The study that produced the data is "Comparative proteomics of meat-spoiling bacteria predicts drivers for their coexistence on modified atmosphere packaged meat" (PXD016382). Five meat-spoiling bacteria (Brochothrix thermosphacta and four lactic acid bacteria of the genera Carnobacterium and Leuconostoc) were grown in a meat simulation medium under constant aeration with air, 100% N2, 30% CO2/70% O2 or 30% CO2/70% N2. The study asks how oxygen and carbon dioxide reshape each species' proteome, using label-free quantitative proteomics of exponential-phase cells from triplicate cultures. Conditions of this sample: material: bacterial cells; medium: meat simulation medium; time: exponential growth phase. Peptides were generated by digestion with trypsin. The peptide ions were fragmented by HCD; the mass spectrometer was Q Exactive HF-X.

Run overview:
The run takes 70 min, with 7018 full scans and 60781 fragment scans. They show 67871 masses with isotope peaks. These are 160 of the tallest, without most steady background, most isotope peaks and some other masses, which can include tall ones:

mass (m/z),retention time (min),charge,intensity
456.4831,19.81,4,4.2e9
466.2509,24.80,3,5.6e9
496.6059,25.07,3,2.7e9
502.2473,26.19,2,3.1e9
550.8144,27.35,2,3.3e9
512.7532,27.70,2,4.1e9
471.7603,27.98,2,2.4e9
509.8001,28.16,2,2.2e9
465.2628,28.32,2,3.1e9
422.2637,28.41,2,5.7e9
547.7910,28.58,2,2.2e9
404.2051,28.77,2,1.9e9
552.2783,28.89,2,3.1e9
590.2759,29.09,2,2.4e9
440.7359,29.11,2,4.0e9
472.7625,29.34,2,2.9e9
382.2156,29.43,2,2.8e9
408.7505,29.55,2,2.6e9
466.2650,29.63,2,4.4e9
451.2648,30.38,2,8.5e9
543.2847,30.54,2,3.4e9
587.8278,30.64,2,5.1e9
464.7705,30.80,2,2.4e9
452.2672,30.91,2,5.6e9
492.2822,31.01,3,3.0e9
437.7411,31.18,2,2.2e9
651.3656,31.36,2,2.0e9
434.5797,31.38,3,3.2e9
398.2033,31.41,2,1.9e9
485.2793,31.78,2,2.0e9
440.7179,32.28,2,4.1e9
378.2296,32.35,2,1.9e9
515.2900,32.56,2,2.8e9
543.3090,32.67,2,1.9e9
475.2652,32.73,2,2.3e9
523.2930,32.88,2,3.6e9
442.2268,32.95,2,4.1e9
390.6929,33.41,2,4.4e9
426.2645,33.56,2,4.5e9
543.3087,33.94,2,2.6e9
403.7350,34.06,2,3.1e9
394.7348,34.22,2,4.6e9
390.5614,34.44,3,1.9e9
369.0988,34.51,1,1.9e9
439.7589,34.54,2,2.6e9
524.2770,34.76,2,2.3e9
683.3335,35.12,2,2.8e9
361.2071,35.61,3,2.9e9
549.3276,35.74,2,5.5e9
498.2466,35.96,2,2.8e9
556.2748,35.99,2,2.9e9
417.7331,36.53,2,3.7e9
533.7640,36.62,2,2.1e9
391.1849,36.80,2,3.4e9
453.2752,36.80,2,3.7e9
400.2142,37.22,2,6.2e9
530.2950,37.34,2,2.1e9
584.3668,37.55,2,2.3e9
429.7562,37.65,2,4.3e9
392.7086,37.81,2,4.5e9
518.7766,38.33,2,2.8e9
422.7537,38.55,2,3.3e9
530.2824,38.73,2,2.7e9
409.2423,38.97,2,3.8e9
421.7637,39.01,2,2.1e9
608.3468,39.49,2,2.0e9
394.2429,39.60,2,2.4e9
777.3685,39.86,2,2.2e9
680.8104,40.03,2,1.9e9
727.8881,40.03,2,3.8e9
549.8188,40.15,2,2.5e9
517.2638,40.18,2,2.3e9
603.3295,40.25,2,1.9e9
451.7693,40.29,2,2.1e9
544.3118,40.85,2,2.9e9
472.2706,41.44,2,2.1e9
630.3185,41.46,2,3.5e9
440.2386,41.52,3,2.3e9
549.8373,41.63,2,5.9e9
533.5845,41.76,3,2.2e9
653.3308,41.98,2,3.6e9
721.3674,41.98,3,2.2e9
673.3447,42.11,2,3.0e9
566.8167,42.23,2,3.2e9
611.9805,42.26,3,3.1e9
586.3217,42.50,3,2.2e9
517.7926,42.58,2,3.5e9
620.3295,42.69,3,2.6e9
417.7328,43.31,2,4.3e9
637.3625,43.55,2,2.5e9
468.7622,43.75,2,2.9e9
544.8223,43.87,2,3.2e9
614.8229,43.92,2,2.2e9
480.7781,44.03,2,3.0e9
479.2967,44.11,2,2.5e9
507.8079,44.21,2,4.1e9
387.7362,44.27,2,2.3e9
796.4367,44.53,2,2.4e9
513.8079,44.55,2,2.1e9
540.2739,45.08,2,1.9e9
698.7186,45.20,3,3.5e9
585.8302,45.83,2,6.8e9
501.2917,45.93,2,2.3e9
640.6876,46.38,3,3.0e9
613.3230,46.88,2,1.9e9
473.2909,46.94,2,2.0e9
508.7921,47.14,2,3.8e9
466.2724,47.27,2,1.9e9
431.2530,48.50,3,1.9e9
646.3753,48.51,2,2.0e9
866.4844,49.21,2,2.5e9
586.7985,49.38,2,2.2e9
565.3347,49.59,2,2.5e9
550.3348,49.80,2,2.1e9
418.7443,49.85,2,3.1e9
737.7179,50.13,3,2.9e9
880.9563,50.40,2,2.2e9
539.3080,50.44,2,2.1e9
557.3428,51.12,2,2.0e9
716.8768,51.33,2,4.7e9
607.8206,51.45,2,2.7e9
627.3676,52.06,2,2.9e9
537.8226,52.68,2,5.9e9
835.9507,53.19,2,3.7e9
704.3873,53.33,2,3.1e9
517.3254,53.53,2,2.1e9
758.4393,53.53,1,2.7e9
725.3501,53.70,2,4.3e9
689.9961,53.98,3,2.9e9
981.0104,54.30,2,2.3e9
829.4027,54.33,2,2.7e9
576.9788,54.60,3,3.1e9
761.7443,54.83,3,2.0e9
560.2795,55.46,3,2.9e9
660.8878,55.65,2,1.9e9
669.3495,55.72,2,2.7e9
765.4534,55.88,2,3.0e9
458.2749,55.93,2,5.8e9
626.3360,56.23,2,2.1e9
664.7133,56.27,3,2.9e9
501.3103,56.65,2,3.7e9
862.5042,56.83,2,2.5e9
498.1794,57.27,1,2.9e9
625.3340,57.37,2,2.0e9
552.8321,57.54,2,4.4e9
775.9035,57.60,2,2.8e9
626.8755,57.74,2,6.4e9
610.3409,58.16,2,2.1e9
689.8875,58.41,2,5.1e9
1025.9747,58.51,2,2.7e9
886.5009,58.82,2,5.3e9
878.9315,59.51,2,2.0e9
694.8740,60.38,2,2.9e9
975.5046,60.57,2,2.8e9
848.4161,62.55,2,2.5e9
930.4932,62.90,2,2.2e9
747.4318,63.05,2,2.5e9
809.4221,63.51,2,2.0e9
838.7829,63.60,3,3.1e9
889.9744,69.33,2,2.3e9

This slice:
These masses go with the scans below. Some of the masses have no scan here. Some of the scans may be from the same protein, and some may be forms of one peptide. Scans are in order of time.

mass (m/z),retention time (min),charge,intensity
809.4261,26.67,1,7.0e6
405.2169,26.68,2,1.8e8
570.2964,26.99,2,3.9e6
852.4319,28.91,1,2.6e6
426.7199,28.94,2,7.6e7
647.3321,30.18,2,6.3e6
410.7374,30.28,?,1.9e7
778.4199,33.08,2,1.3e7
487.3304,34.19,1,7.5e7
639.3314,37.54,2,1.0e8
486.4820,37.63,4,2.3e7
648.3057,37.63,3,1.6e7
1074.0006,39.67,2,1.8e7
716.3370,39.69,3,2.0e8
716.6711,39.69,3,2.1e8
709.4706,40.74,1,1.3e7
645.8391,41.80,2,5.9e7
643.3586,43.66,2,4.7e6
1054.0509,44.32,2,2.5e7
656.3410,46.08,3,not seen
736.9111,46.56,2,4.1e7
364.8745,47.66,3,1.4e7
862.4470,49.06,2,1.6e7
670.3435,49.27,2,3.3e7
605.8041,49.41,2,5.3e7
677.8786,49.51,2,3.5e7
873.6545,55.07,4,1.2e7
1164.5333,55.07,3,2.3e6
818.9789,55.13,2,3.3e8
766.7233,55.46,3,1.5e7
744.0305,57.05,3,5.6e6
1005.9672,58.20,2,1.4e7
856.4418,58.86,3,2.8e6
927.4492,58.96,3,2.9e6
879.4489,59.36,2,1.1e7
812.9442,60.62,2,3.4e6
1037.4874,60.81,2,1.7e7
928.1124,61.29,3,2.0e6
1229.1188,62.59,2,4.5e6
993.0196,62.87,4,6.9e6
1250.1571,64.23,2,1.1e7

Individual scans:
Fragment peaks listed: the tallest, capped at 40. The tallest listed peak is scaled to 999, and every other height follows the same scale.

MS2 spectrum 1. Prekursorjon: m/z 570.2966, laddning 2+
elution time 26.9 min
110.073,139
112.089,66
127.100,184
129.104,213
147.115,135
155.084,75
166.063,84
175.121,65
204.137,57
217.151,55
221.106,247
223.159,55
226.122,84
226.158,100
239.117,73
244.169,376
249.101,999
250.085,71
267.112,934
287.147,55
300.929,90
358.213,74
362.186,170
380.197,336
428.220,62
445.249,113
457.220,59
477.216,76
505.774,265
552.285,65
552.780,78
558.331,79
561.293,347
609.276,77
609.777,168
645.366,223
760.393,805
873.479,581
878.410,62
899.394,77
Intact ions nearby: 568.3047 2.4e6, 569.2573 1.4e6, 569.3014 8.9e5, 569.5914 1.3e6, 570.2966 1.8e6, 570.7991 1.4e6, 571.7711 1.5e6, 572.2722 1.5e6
Candidates, best first: no confident match

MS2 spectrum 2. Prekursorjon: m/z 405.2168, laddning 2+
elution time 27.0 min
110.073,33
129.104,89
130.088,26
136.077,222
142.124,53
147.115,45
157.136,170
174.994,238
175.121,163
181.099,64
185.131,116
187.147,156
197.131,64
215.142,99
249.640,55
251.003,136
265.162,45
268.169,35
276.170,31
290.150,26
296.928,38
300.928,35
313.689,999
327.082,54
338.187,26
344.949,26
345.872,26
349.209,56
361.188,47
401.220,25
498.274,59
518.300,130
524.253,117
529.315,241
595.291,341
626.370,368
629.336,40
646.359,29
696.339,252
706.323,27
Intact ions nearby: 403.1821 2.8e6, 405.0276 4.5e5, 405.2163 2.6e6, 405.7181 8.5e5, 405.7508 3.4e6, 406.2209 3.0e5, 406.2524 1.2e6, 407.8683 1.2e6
Candidates, best first:
  ITAYADR, 95%
Labelled peaks:
mz,ion
136.077,Imm-Y
175.121,y1
187.147,a2
197.131,b2-H2O
215.142,b2
268.169,b3-H2O
290.150,y2
361.188,y3
524.253,y4
595.291,y5
696.339,y6

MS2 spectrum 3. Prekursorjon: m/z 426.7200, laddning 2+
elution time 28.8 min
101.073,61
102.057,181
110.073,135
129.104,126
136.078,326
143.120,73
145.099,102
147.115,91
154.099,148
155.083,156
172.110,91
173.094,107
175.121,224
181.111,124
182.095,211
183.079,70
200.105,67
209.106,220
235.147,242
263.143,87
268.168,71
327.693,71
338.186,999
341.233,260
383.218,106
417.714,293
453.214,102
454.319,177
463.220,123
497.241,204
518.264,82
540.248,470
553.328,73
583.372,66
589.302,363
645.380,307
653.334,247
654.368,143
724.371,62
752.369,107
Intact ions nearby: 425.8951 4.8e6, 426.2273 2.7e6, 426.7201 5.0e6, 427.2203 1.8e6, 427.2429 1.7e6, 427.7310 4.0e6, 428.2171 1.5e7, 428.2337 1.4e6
Candidates, best first:
  QAISDYR, 99%
Labelled peaks:
mz,ion
101.073,a1
136.078,Imm-Y
172.110,a2
175.121,y1
182.095,b2-H2O
183.079,b2-NH3
200.105,b2
338.186,y2
417.714,precursor-H2O(2+)
453.214,y3
497.241,b5-H2O
540.248,y4
653.334,y5
724.371,y6

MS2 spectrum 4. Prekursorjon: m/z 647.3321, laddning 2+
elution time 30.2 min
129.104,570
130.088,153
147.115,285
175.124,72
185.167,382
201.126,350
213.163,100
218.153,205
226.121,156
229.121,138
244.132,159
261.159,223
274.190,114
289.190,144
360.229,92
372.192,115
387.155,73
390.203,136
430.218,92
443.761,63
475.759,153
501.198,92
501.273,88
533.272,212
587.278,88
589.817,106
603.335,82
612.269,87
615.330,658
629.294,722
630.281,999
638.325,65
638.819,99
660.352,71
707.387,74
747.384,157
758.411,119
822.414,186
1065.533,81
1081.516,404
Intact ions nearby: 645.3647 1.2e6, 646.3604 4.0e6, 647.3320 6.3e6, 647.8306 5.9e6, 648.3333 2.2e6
Candidates, best first:
  DLDKDSM(+15.99)IAAAK, 99%
Labelled peaks:
mz,ion
129.104,y1-H2O
130.088,y1-NH3
147.115,y1
201.126,a2
218.153,y2
229.121,b2
289.190,y3
360.229,y4
443.761,y9-CH4SO(2+)
475.759,y9(2+)
501.273,y10-CH4SO(2+)
533.272,y10(2+)
587.278,b5
589.817,y11(2+)
615.330,precursor-CH4SO(2+)
638.325,precursor-H2O(2+)
638.819,precursor-NH3(2+)
707.387,y7
758.411,y8-CH4SO
822.414,y8
1065.533,y10

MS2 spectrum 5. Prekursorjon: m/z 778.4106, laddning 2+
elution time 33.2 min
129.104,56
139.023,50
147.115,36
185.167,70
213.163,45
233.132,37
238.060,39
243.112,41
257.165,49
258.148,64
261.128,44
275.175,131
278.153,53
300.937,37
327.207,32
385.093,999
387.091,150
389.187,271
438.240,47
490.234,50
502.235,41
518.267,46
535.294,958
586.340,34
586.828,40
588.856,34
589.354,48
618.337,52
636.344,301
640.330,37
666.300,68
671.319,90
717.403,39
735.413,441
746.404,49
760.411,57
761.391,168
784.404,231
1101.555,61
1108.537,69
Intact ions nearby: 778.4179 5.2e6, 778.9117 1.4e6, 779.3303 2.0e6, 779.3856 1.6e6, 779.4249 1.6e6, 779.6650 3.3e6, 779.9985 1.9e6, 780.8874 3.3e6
Candidates, best first:
  LVNQGM(+15.99)ILGSNHEK, 90%
Labelled peaks:
mz,ion
129.104,y1-H2O
147.115,y1
185.167,a2
213.163,b2
258.148,y2-H2O
327.207,b3
438.240,b4-NH3
671.319,y6
746.404,precursor-CH4SO(2+)
784.404,y7
1101.555,y10

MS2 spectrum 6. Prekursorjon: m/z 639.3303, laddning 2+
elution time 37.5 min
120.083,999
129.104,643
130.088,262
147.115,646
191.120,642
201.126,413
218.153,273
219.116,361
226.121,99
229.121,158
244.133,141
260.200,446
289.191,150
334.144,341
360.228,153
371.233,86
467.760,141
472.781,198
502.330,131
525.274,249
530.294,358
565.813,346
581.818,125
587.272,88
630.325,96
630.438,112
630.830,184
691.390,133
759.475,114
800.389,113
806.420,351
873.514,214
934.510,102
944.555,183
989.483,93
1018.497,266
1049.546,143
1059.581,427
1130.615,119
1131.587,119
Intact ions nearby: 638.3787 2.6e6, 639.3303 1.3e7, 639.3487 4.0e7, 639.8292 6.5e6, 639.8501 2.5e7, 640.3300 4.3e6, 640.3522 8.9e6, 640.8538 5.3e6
Compared with scan 4, this peptide measures about 16.00 Da lighter. The peaks in common include that scan's b2, b5, y1, y2, y3 and y4. Shifted by that mass, divided by the ion's charge: that scan's y7 to 691.390, y8 to 806.420, y9(2+) to 467.760, y10 to 1049.546, y10(2+) to 525.274.
Candidates, best first:
  DLDKDSMIAAAK, 99%
Labelled peaks:
mz,ion
129.104,y1-H2O
130.088,y1-NH3
147.115,y1
201.126,a2
218.153,y2
229.121,b2
289.191,y3
360.228,y4
467.760,y9(2+)
525.274,y10(2+)
581.818,y11(2+)
587.272,b5
630.325,precursor-H2O(2+)
691.390,y7
806.420,y8
934.510,y9
1049.546,y10
Probably co-isolated: FADANEKLEIK, 2+, precursor 639.35. Ions: b2 219.116, y2 260.200, b3 334.144, y4 502.330, y6 759.475, y7 873.514, y8 944.555, b9 1018.497, y9 1059.581, y10 1130.615, b10 1131.587

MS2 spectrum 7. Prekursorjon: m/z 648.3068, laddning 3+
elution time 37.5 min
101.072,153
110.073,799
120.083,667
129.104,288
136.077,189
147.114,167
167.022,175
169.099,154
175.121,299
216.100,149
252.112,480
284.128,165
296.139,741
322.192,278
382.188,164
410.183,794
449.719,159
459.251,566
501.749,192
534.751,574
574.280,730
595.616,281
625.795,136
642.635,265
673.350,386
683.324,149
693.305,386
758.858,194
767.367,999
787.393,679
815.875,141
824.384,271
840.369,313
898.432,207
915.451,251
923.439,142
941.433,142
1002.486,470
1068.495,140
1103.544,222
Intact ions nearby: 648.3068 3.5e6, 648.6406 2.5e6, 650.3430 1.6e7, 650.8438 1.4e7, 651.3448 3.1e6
Candidates, best first:
  TGHNPADFTSQNVDHFR, 99%
Labelled peaks:
mz,ion
101.072,Imm-Q
110.073,Imm-H
120.083,Imm-F
169.099,internal PA
175.121,y1
216.100,internal SQ
252.112,internal HN
284.128,internal PAD
296.139,b3
322.192,y2
382.188,a4
410.183,b4
449.719,y7-NH3(2+)
459.251,y3
501.749,y8(2+)
574.280,y4
595.616,y15(3+)
642.635,precursor-NH3(3+)
673.350,y5
683.324,y11(2+)
693.305,b7
758.858,y13-NH3(2+)
767.367,y13(2+)
787.393,y6
815.875,y14-NH3(2+)
824.384,y14(2+)
840.369,b8
898.432,y7-NH3
915.451,y7
941.433,b9
1002.486,y8
1103.544,y9

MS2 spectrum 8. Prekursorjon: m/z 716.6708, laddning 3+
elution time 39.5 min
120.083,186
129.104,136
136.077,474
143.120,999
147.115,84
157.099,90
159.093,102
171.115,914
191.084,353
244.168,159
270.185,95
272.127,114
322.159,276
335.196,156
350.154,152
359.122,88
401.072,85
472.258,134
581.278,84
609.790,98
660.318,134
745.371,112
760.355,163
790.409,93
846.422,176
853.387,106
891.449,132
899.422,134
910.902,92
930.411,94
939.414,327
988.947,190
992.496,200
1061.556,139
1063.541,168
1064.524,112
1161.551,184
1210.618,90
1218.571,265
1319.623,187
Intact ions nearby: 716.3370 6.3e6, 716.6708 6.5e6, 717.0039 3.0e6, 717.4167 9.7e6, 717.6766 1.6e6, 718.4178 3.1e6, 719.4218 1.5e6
Candidates, best first:
  YWDENQTFATTDDTSKPK via the M+1 peak, 90%
Labelled peaks:
mz,ion
120.083,Imm-F
129.104,y1-H2O
136.077,Imm-Y
147.115,y1
159.093,Imm-W
244.168,y2
322.159,a2
350.154,b2
359.122,internal DEN
790.409,y7
891.449,y8
899.422,y16(2+)
992.496,y9
1063.541,y10
1210.618,y11

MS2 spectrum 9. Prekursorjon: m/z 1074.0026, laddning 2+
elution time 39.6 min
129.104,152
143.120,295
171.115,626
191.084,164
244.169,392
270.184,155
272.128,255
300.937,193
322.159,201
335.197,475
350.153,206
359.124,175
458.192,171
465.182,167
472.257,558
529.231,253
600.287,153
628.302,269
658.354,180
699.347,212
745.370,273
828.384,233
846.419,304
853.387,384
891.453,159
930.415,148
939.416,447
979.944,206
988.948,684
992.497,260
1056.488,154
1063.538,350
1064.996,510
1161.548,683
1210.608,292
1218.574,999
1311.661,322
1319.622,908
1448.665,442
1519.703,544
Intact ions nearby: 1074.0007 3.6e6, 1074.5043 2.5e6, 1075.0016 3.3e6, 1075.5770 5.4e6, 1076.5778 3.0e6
Candidates, best first:
  YWDENQTFATTDDTSKPK, 90%
Labelled peaks:
mz,ion
129.104,y1-H2O
244.169,y2
322.159,a2
350.153,b2
359.124,internal DEN
465.182,b3
658.354,y6-NH3
891.453,y8
992.497,y9
1063.538,y10
1064.996,precursor-H2O(2+)
1210.608,y11
1311.661,y12

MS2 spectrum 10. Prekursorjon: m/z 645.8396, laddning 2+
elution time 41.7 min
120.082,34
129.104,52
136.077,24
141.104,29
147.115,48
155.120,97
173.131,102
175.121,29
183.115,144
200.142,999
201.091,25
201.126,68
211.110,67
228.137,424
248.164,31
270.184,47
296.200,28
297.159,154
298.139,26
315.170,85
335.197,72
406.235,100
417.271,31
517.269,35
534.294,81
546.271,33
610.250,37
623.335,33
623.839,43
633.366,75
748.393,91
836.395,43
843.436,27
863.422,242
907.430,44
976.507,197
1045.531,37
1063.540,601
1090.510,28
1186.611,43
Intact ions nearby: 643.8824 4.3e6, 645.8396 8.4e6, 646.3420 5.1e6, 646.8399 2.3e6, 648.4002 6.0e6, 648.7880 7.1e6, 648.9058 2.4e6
Candidates, best first:
  NLSLDDVQASTK, 99%
Labelled peaks:
mz,ion
129.104,y1-H2O
147.115,y1
173.131,internal LS-CO
183.115,internal LS-H2O
200.142,a2
201.126,internal LS
211.110,b2-NH3
228.137,b2
248.164,y2
297.159,b3-H2O
315.170,b3
335.197,y3
406.235,y4
517.269,y5-NH3
534.294,y5
633.366,y6
748.393,y7
863.422,y8
976.507,y9
1045.531,y10-H2O
1063.540,y10

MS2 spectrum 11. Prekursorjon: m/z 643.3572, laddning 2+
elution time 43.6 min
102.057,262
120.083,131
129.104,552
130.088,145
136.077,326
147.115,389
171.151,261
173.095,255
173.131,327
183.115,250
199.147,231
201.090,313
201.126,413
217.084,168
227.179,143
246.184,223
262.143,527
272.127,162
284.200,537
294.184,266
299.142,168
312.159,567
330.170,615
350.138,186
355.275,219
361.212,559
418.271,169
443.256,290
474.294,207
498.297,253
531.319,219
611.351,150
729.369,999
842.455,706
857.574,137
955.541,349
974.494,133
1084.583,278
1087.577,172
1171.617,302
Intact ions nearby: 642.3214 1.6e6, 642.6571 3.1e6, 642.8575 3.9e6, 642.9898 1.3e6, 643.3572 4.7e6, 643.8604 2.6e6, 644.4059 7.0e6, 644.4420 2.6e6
Candidates, best first:
  VVLANEEVIDGK, 80%
  other, 20%
Labelled peaks:
mz,ion
102.057,Imm-E
129.104,y1-H2O
130.088,y1-NH3
147.115,y1
171.151,a2
199.147,b2
531.319,y5
974.494,y9
1087.577,y10

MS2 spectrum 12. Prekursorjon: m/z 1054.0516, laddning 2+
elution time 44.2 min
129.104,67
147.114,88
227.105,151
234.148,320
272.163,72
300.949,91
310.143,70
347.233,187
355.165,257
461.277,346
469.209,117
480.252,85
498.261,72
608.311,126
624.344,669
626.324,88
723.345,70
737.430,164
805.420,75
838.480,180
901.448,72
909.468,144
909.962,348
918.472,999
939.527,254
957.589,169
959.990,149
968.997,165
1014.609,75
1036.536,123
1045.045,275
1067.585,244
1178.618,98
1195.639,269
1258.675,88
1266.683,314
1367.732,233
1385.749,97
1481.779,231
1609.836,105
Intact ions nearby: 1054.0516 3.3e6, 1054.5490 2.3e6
Candidates, best first:
  LGTPEQNTAQQTTIYNLSK, 99%
Labelled peaks:
mz,ion
129.104,y1-H2O
147.114,y1
227.105,internal PE
234.148,y2
272.163,b3
347.233,y3
355.165,internal PEQ
461.277,y4
469.209,internal PEQN
480.252,b5-H2O
498.261,b5
608.311,b6-H2O
624.344,y5
626.324,b6
723.345,b7-NH3
737.430,y6
805.420,y14(2+)
838.480,y7
909.468,y16-H2O(2+)
909.962,y16-NH3(2+)
918.472,y16(2+)
939.527,y8
959.990,y17-H2O(2+)
968.997,y17(2+)
1045.045,precursor-H2O(2+)
1067.585,y9
1178.618,y10-NH3
1195.639,y10
1266.683,y11
1367.732,y12
1481.779,y13
1609.836,y14

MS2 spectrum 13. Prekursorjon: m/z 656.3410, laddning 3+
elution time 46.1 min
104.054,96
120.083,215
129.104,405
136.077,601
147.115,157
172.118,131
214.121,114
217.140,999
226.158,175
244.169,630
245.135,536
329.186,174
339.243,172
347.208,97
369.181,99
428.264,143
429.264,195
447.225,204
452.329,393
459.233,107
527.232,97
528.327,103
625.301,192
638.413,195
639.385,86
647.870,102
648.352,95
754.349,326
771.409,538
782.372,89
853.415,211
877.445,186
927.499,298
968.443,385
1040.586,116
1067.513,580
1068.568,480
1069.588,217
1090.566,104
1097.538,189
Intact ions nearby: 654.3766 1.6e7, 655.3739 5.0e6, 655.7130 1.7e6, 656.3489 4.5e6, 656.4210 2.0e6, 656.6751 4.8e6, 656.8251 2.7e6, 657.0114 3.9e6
Candidates, best first:
  DKTGVFTGAYGVNPINGEK, 90%
Labelled peaks:
mz,ion
120.083,Imm-F
129.104,y1-H2O
136.077,Imm-Y
147.115,y1
329.186,y6(2+)
447.225,y4
771.409,y7
877.445,b9
927.499,y9
1090.566,y10
1097.538,b11
Probably co-isolated: MIVDVEYDATR, 2+, precursor 656.32. Ions: b2 245.135, y3 347.208, b4 459.233, y5 625.301, y6 754.349, y7 853.415, y8 968.443, y9 1067.513

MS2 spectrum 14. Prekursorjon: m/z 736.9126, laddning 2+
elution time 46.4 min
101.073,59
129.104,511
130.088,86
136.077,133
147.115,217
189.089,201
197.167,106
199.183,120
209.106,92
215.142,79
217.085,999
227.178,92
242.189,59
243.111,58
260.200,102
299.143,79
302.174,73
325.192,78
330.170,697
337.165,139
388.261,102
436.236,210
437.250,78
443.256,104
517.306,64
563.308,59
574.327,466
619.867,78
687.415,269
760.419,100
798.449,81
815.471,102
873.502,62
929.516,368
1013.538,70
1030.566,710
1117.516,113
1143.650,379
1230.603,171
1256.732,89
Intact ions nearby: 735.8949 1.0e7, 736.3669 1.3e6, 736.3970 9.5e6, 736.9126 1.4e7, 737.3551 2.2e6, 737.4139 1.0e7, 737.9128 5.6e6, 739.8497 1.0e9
Candidates, best first:
  SEILTNQIGEQLK, 99%
Labelled peaks:
mz,ion
101.073,Imm-Q
129.104,y1-H2O
130.088,y1-NH3
147.115,y1
189.089,a2
199.183,internal IL-CO
215.142,internal LT
217.085,b2
227.178,internal IL
242.189,y2-H2O
243.111,internal NQ
260.200,y2
302.174,a3
330.170,b3
388.261,y3
443.256,b4
517.306,y4
574.327,y5
619.867,y11-H2O(2+)
687.415,y6
798.449,y7-NH3
815.471,y7
929.516,y8
1013.538,y9-NH3
1030.566,y9
1143.650,y10
1256.732,y11

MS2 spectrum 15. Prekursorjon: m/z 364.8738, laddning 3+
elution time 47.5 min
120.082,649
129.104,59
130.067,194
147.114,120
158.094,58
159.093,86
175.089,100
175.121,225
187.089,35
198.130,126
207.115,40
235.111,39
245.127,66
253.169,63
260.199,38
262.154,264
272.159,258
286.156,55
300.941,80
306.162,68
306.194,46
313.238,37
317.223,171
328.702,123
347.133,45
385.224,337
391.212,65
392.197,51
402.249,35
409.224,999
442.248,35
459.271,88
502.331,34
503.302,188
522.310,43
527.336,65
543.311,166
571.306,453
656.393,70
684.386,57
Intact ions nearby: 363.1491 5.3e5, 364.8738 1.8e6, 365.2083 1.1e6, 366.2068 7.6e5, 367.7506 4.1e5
Candidates, best first:
  LRDWIFSR, 65%
  LRDWLFSR, 35%
Leucine and isoleucine cannot be told apart here.
Labelled peaks (best match):
mz,ion
120.082,Imm-F
158.094,y1-NH3
159.093,Imm-W
175.121,y1
207.115,internal FS-CO
235.111,internal FS
245.127,y2-NH3
253.169,b2-NH3
262.154,y2
286.156,b4(2+)
385.224,b3
391.212,y3-H2O
392.197,y3-NH3
409.224,y3
522.310,y4
543.311,a4
571.306,b4
656.393,a5
684.386,b5

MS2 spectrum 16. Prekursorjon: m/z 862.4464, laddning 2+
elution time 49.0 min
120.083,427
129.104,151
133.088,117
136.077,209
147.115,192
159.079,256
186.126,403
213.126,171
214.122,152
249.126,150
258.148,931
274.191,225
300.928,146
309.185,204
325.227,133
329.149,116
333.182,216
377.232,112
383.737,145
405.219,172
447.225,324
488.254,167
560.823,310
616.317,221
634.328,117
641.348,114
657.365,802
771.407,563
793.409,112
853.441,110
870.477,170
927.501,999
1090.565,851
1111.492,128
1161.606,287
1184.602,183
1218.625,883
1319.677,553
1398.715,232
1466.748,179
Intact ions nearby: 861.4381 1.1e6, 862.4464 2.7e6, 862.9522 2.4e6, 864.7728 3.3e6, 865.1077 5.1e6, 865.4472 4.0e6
Compared with scan 13, the neutral mass is about 243.12 Da lighter. The peaks in common include scan 13's y1, y4, y7, y9 and y10. Moved by the same mass: that scan's b9 to 634.328 (b7 here).
Candidates, best first:
  TGVFTGAYGVNPINGEK, 99%
Labelled peaks:
mz,ion
120.083,Imm-F
129.104,y1-H2O
136.077,Imm-Y
147.115,y1
159.079,b2
186.126,internal VN-CO
214.122,internal VN
249.126,internal FT
258.148,b3
333.182,y3
405.219,b4
447.225,y4
488.254,b5-H2O
616.317,b7-H2O
634.328,b7
657.365,y6
771.407,y7
853.441,precursor-H2O(2+)
870.477,y8
927.501,y9
1090.565,y10
1161.606,y11
1218.625,y12
1319.677,y13
1466.748,y14

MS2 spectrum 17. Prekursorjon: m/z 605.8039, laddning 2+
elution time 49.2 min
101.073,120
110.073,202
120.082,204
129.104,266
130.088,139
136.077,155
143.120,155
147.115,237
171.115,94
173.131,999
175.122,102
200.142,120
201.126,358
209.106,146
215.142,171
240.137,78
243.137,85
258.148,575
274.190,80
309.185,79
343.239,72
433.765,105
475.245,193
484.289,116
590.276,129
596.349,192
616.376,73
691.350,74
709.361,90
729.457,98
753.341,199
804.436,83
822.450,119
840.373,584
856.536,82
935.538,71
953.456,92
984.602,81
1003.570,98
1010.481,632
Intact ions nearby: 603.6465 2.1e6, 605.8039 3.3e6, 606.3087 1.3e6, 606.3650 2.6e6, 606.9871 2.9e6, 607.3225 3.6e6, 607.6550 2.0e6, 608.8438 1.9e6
Candidates, best first:
  SLGLSYDWNR, 99%
Labelled peaks:
mz,ion
136.077,Imm-Y
143.120,internal LG-CO
171.115,internal LG
173.131,a2
175.122,y1
201.126,b2
240.137,b3-H2O
258.148,b3
475.245,y3
590.276,y4
753.341,y5
840.373,y6
953.456,y7
1010.481,y8

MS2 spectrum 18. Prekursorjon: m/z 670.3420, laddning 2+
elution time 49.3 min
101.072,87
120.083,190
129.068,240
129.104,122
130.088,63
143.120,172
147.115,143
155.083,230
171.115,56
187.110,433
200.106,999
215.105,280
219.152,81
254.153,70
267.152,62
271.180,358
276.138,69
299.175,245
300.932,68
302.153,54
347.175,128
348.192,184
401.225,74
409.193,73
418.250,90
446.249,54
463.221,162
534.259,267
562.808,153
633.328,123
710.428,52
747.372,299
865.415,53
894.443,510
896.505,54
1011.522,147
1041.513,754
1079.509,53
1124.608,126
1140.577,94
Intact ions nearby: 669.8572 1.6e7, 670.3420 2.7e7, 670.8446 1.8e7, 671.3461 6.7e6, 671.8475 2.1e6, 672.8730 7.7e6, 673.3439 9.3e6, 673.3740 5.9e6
Candidates, best first:
  GAAVFFNVADSNK, 99%
Labelled peaks:
mz,ion
101.072,a2
120.083,Imm-F
129.068,b2
129.104,y1-H2O
130.088,y1-NH3
143.120,internal AV-CO
147.115,y1
171.115,internal AV
200.106,b3
271.180,a4
299.175,b4
348.192,y3
409.193,internal FFN
418.250,a5
446.249,b5
463.221,y4
534.259,y5
633.328,y6
747.372,y7
894.443,y8
1041.513,y9
1140.577,y10
Probably co-isolated: DVLDDAHELALK, 2+, precursor 669.86. Ions: b2 215.105, y6 710.428, y9 1011.522, b10 1079.509, y10 1124.608

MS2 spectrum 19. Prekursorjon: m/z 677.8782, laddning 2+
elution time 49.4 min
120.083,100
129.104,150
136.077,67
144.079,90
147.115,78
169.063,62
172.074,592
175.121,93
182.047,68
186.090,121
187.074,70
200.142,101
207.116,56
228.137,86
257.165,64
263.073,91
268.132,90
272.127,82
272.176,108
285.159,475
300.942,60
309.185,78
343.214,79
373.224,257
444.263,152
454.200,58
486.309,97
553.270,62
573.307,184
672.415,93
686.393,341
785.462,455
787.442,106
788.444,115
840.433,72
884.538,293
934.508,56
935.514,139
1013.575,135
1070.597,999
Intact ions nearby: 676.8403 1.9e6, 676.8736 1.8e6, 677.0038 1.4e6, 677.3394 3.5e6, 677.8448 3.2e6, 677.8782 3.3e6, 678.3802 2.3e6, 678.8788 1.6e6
Candidates, best first:
  NGIGEVVLETAPR, 99%
Labelled peaks:
mz,ion
144.079,a2
169.063,internal GE-H2O
172.074,b2
175.121,y1
187.074,internal GE
228.137,internal GIG
257.165,a3
268.132,b3-NH3
272.176,y2
285.159,b3
343.214,y3
444.263,y4
454.200,b5-NH3
553.270,b6-NH3
573.307,y5
686.393,y6
785.462,y7
884.538,y8
1013.575,y9
1070.597,y10
Probably co-isolated: GVDM(+15.99)FDSVLPTR, 2+, precursor 676.84. Ions: b3 272.127, y3 373.224, y4 486.309, y6 672.415, y7 787.442, y8 934.508

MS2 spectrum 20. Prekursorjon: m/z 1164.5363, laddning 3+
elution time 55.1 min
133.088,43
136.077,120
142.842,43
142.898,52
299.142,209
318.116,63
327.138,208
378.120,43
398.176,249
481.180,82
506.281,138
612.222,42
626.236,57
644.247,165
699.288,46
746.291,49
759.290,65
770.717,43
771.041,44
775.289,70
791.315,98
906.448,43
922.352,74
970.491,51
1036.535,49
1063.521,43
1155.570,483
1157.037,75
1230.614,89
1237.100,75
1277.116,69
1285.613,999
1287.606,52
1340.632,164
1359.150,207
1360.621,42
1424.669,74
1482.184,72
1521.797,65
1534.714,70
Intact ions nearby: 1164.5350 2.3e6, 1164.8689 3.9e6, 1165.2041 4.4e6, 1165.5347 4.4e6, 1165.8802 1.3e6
Candidates, best first:
  YYAMDMFPYPSGQGLHVGHPEGYTATDIMSR, 90%
Labelled peaks:
mz,ion
136.077,Imm-Y
299.142,a2
318.116,internal AMD
327.138,b2
378.120,internal MDM
398.176,b3
481.180,internal YAMD
506.281,y4
626.236,b5-H2O
644.247,b5
775.289,b6
922.352,b7
1063.521,y20(2+)
1155.570,y22(2+)
1237.100,y23(2+)
1277.116,y24-NH3(2+)
1285.613,y24(2+)
1340.632,y12
1359.150,y25(2+)
1424.669,y26(2+)
1482.184,y27(2+)
1534.714,y14

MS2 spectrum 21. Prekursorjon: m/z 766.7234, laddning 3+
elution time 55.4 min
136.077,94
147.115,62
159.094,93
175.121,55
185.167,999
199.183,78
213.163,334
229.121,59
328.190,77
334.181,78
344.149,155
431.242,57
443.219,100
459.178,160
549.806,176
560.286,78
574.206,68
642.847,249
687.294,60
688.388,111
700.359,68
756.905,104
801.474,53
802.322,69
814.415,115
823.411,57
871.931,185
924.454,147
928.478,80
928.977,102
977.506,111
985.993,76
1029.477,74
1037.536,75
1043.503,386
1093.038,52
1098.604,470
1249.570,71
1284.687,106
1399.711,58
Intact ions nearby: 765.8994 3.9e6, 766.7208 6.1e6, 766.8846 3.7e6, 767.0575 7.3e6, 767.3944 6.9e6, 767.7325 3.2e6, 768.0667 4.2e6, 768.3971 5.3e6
Candidates, best first:
  LVDDLDDLDWPEAIKEQQR, 99%
Labelled peaks:
mz,ion
159.094,Imm-W
175.121,y1
185.167,a2
213.163,b2
229.121,internal DL
328.190,b3
344.149,internal DDL
431.242,y3
443.219,b4
459.178,internal DDLD
549.806,y9(2+)
560.286,y4
642.847,y10(2+)
688.388,y5
700.359,y11(2+)
756.905,y12(2+)
801.474,y6
814.415,y13(2+)
871.931,y14(2+)
928.478,y15(2+)
928.977,y15(2+) iso1
985.993,y16(2+)
1043.503,y17(2+)
1093.038,y18(2+)
1098.604,y9
1284.687,y10
1399.711,y11

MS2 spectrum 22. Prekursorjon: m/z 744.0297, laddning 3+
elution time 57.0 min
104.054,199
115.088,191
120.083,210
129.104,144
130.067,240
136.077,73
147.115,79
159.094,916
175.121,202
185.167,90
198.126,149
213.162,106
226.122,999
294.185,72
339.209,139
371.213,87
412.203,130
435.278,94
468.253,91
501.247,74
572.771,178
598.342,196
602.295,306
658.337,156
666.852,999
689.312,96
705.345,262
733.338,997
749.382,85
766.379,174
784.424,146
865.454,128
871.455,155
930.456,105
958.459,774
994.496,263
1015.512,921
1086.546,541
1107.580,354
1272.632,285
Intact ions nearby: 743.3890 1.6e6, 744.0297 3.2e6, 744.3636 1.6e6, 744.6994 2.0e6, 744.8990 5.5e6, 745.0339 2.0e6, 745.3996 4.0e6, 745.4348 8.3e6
Candidates, best first:
  RETNTMPQWAGSSWYFLR, 99%
Labelled peaks:
mz,ion
104.054,Imm-M
120.083,Imm-F
136.077,Imm-Y
159.094,Imm-W
175.121,y1
198.126,internal PQ-CO
226.122,internal PQ
412.203,internal PQW
435.278,y3
501.247,b4
572.771,b9(2+)
598.342,y4
602.295,b5
705.345,a6
733.338,b6
749.382,y12(2+)
784.424,y5
871.455,y6
930.456,a8
958.459,b8
1015.512,y8
1086.546,y9
1272.632,y10
Probably co-isolated: GVPQIEVTFDIDR, 2+, precursor 744.90. Ions: y6 766.379, y7 865.454, y8 994.496, y9 1107.580

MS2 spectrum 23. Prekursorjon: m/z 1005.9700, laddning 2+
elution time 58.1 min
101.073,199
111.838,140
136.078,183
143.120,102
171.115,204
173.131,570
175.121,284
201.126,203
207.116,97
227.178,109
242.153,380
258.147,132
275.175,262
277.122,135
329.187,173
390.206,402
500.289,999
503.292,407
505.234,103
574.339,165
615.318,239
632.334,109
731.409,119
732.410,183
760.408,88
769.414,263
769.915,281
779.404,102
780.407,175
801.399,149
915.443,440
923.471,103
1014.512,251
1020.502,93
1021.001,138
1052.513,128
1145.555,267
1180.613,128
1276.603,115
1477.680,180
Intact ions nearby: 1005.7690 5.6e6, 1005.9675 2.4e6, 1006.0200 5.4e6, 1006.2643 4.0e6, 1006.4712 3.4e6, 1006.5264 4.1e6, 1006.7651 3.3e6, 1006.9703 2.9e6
Candidates, best first:
  GLAYESNMMVNWDPIDR, 99%
Labelled peaks:
mz,ion
136.078,Imm-Y
143.120,a2
171.115,b2
175.121,y1
242.153,b3
500.289,y4
615.318,y5
801.399,y6
915.443,y7
1014.512,y8
1145.555,y9
1276.603,y10
1477.680,y12

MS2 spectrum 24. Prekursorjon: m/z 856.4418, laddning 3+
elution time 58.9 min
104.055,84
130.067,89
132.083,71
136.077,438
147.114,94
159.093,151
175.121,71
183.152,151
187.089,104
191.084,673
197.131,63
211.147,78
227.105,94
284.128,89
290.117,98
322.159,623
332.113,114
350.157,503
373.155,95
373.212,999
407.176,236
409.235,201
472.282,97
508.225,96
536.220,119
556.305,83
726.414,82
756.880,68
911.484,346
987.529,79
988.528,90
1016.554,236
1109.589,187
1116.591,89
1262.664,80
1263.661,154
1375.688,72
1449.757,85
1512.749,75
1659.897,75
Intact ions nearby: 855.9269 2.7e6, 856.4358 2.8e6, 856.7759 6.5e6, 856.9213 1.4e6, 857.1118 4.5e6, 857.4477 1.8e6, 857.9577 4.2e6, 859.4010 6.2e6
Candidates, best first:
  YWGEPIPVIHWEDGTTTLVPEK, 90%
Labelled peaks:
mz,ion
136.077,Imm-Y
147.114,y1
159.093,Imm-W
183.152,internal PI-CO
197.131,internal PV
211.147,internal PI
227.105,internal EP
284.128,internal GEP
322.159,a2
350.157,b2
373.155,internal WGE
373.212,y3
407.176,b3
472.282,y4
508.225,a4
536.220,b4
756.880,y13(2+)
911.484,y16(2+)
1016.554,y18(2+)
1109.589,y20(2+)
1375.688,y12
1512.749,y13

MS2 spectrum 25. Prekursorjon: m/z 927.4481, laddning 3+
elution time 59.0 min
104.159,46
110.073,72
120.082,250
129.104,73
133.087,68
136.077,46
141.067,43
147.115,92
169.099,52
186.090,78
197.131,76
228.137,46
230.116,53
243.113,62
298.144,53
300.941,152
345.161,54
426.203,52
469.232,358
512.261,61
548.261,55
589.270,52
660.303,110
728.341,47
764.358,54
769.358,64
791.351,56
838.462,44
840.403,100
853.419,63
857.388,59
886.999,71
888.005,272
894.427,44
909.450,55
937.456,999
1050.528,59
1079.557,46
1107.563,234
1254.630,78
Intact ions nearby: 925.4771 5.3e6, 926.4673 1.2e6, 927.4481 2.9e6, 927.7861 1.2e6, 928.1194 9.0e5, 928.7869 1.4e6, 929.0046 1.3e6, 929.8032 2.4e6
Candidates, best first:
  ANGFNVLHPM(+15.99)GWDAFGLPAEQYAMK, 99%
Labelled peaks:
mz,ion
110.073,Imm-H
120.082,Imm-F
129.104,y1-H2O
136.077,Imm-Y
147.115,y1
169.099,internal PA
186.090,b2
243.113,b3
298.144,internal PAE
426.203,internal PAEQ
469.232,y8(2+)
512.261,y4
589.270,internal PAEQY
660.303,internal PAEQYA
728.341,b13(2+)
769.358,y6
840.403,y7
857.388,b16-NH3(2+)
937.456,y8
1107.563,y10
1254.630,y11

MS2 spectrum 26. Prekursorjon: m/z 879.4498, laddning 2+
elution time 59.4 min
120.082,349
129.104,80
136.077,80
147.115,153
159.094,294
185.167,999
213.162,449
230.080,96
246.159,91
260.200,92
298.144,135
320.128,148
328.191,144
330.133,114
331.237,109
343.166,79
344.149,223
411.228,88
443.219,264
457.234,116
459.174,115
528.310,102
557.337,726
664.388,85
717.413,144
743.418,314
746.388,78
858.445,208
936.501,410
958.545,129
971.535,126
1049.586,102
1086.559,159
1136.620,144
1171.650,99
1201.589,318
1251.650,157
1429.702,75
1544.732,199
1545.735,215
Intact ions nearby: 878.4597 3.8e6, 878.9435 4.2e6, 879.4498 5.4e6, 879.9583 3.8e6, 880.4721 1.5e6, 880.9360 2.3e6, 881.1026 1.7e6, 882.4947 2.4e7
Candidates, best first:
  LVDDLDDLDWPEAIK via the M+1 peak, 99%
Labelled peaks:
mz,ion
129.104,y1-H2O
147.115,y1
159.094,Imm-W
185.167,a2
213.162,b2
260.200,y2
298.144,internal PEA
328.191,b3
330.133,internal VDD
331.237,y3
344.149,internal DDL
411.228,internal PEAI
443.219,b4
457.234,internal LDDL
459.174,internal DDLD
557.337,y5
743.418,y6
858.445,y7
971.535,y8
1086.559,y9
1201.589,y10
1429.702,y12
1544.732,y13
1545.735,y13 iso1

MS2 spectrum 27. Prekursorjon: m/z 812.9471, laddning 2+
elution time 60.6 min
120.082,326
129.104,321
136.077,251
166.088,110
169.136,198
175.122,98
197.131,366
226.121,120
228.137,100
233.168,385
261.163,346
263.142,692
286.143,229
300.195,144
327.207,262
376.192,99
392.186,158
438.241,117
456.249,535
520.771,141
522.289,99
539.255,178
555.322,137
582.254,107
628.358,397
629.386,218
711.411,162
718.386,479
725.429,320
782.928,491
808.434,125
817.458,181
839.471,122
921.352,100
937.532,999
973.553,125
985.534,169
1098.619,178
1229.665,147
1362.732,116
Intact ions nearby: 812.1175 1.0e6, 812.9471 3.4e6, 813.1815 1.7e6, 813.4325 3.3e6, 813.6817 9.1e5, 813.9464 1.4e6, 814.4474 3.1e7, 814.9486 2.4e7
Candidates, best first:
  FLYDLGVVPTKEPF, 80%
  FLYDIGVVPTKEPF, 20%
Leucine and isoleucine cannot be told apart here.
Labelled peaks (best match):
mz,ion
120.082,Imm-F
136.077,Imm-Y
166.088,y1
233.168,a2
261.163,b2
263.142,y2
286.143,internal DLG
327.207,internal PTK
392.186,y3
456.249,internal PTKE
539.255,b4
718.386,y6
808.434,b7
817.458,y7
973.553,y9

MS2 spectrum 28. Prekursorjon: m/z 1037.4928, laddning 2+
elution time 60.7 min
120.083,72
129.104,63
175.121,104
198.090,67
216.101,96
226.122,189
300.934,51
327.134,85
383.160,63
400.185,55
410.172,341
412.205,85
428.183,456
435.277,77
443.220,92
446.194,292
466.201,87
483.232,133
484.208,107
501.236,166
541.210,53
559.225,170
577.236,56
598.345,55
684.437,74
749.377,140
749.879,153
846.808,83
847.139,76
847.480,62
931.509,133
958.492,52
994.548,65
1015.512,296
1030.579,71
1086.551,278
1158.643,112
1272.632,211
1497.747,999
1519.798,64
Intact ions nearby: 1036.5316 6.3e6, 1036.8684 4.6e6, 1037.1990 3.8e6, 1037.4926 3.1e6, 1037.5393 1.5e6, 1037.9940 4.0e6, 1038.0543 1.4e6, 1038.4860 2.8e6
Relative to scan 22, the neutral mass is about 156.10 Da lighter. The peaks in common include scan 22's y1, y3, y4, y8, y9, y10 and y12(2+). Moved by the same mass: that scan's b5 to 446.194 (b4 here), b6 to 577.236 (b5 here).
Candidates, best first:
  ETNTMPQWAGSSWYFLR, 99%
Labelled peaks:
mz,ion
120.083,Imm-F
175.121,y1
198.090,internal TN-H2O
216.101,internal TN
226.122,internal PQ
327.134,b3-H2O
412.205,internal PQW
428.183,b4-H2O
435.277,y3
446.194,b4
559.225,b5-H2O
577.236,b5
598.345,y4
749.377,y12(2+)
749.879,y12(2+) iso1
958.492,y7
1015.512,y8
1086.551,y9
1272.632,y10
1497.747,y12
Probably co-isolated: AIEEIFDVQVSGLNTANVR, 2+, precursor 1038.05. Ions: b4 443.220, y9 931.509, y10 1030.579, y11 1158.643, y14 1519.798

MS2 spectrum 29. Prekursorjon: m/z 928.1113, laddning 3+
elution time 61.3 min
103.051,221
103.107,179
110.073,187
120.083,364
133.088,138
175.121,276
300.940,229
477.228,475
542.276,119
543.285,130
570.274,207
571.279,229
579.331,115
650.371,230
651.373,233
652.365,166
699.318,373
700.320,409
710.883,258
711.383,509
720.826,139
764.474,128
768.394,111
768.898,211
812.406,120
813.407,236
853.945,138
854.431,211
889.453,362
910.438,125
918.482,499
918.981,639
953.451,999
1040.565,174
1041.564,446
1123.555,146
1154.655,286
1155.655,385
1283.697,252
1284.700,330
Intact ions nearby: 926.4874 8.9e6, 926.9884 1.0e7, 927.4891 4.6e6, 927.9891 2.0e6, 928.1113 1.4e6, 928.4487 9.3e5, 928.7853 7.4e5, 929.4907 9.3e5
Candidates, best first: no reliable match

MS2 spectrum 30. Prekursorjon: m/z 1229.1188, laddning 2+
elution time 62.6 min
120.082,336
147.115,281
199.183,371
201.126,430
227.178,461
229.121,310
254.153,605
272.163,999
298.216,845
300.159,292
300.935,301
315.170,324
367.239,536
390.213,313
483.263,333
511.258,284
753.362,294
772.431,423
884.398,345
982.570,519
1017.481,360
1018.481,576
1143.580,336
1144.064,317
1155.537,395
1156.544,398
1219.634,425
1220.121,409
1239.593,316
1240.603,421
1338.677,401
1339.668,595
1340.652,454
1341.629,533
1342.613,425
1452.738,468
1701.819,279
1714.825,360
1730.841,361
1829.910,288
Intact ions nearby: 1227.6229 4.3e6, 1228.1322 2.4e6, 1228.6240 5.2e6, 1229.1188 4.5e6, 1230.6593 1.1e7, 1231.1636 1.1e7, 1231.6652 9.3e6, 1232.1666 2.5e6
Candidates, best first:
  GTGVVNVQFTN(+0.98)VANAVMTFDSQR via the M+1 peak, 85%
  other, 15%
Labelled peaks:
mz,ion
120.082,Imm-F
315.170,b4
390.213,y3
511.258,b6-NH3
753.362,y6
884.398,y7
1239.593,y11
1240.603,y11 iso1
1338.677,y12
1339.668,y12 iso1
1701.819,y15

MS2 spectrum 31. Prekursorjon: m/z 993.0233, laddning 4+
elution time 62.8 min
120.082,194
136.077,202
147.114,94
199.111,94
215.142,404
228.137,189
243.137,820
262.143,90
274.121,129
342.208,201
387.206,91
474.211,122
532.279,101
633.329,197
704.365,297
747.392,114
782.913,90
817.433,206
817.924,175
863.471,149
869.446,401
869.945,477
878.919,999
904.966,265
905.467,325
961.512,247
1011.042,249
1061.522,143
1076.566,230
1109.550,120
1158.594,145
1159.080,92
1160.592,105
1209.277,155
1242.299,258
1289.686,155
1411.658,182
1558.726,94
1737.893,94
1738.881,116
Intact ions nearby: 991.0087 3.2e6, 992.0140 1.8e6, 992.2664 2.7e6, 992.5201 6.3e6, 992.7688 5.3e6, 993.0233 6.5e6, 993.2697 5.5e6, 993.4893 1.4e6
Candidates, best first:
  IEVYTTRPDTLFGASYMVLAPEHTLVDEIATEQQK via the M+3 peak, 99%
Labelled peaks:
mz,ion
120.082,Imm-F
136.077,Imm-Y
147.114,y1
215.142,a2
243.137,b2
342.208,b3
532.279,y4
633.329,y5
704.365,y6
747.392,b13(2+)
782.913,b14(2+)
863.471,b7
869.446,y15(2+)
869.945,y15(2+) iso1
904.966,y16(2+)
905.467,y16(2+) iso1
961.512,y17(2+)
1011.042,y18(2+)
1061.522,y9
1076.566,y19(2+)
1158.594,b10-H2O
1160.592,y10
1289.686,b11
1737.893,y15

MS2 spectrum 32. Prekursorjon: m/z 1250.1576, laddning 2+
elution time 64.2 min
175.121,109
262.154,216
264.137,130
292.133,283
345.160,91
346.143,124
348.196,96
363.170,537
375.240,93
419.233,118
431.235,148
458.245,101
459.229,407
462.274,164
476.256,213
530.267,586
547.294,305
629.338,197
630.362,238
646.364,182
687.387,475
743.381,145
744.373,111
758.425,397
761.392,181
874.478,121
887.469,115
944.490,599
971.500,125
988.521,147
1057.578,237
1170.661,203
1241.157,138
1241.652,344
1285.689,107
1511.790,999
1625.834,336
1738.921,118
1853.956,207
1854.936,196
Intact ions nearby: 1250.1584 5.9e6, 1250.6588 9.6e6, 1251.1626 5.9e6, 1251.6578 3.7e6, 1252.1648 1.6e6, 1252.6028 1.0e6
Candidates, best first:
  QYALAVDLNPEDLLGEAGPASISR, 99%
Labelled peaks:
mz,ion
175.121,y1
262.154,y2
264.137,a2
292.133,b2
345.160,b3-H2O
346.143,b3-NH3
348.196,internal YAL
363.170,b3
375.240,y3
419.233,internal YALA
458.245,b4-H2O
459.229,b4-NH3
462.274,y4
476.256,b4
530.267,b5-NH3
547.294,b5
629.338,b6-NH3
630.362,y6
646.364,b6
687.387,y7
743.381,b7-H2O
758.425,y8
761.392,b7
874.478,b8
887.469,y9
944.490,y10
971.500,b9-NH3
988.521,b9
1057.578,y11
1170.661,y12
1241.157,precursor-H2O(2+)
1241.652,precursor-NH3(2+)
1285.689,y13
1511.790,y15
1625.834,y16
1738.921,y17
1853.956,y18

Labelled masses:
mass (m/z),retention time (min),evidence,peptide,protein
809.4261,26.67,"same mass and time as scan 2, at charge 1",ITAYADR,leuS
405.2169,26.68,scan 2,ITAYADR,leuS
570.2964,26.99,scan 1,unlabelled,-
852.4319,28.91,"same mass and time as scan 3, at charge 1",QAISDYR,leuS
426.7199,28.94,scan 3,QAISDYR,leuS
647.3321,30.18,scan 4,DLDKDSM(+15.99)IAAAK,a variant or close relative of leuS
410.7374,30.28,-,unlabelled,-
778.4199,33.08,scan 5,LVNQGM(+15.99)ILGSNHEK,leuS
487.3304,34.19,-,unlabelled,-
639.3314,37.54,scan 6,DLDKDSMIAAAK,a variant or close relative of leuS
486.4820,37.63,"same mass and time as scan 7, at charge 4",TGHNPADFTSQNVDHFR,leuS
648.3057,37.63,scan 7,TGHNPADFTSQNVDHFR,leuS
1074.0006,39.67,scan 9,YWDENQTFATTDDTSKPK,leuS
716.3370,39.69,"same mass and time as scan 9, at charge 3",YWDENQTFATTDDTSKPK,leuS
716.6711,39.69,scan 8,YWDENQTFATTDDTSKPK via the M+1 peak,leuS
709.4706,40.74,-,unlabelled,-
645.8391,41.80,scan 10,NLSLDDVQASTK,Helix-turn-helix domain-containing protein (A0AB35FY77)
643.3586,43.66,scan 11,VVLANEEVIDGK (uncertain),"leuS, if the peptide is right"
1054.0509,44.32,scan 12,LGTPEQNTAQQTTIYNLSK,Helix-turn-helix domain-containing protein (A0AB35FY77)
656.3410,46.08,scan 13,DKTGVFTGAYGVNPINGEK,leuS
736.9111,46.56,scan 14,SEILTNQIGEQLK,Helix-turn-helix domain-containing protein (A0AB35FY77)
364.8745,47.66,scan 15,LRDWIFSR (I or L uncertain),leuS
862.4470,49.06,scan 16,TGVFTGAYGVNPINGEK,leuS
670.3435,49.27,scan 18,GAAVFFNVADSNK,leuS
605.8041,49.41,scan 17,SLGLSYDWNR,leuS
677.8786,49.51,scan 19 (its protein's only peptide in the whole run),NGIGEVVLETAPR,Nucleoside hydrolase (A0AB35FXG2) (rests on one peptide)
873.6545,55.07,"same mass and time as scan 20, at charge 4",YYAMDMFPYPSGQGLHVGHPEGYTATDIMSR,leuS
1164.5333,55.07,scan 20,YYAMDMFPYPSGQGLHVGHPEGYTATDIMSR,leuS
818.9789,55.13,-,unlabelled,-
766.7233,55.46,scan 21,LVDDLDDLDWPEAIKEQQR,leuS
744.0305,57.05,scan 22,RETNTMPQWAGSSWYFLR,leuS
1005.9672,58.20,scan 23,GLAYESNMMVNWDPIDR,leuS
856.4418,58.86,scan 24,YWGEPIPVIHWEDGTTTLVPEK,leuS
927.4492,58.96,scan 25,ANGFNVLHPM(+15.99)GWDAFGLPAEQYAMK,leuS
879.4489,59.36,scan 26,LVDDLDDLDWPEAIK via the M+1 peak,leuS
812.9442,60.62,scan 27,FLYDLGVVPTKEPF (I or L uncertain),leuS
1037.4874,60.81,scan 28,ETNTMPQWAGSSWYFLR,leuS
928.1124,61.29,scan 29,unlabelled,-
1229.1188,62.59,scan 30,GTGVVNVQFTN(+0.98)VANAVMTFDSQR via the M+1 peak,Helix-turn-helix domain-containing protein (A0AB35FY77)
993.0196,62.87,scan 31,IEVYTTRPDTLFGASYMVLAPEHTLVDEIATEQQK via the M+3 peak,leuS
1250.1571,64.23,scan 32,QYALAVDLNPEDLLGEAGPASISR,Helix-turn-helix domain-containing protein (A0AB35FY77)

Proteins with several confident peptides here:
- Scans 2, 3, 4, 5, 6, 7, 8, 9, 13, 15, 16, 17, 18, 20, 21, 22, 23, 24, 25, 26, 27, 28 and 31: 21 peptides of Leucine--tRNA ligase (leuS, A0AB35FZN8) or of its close relatives. Scan 11 may belong here too.
- Scans 10, 12, 14, 30 and 32: 5 peptides of Helix-turn-helix domain-containing protein (KII88_03215, A0AB35FY77). These scans cover residues 2-14, 21-32, 61-84, 189-207 and 251-273 of its 292 residues.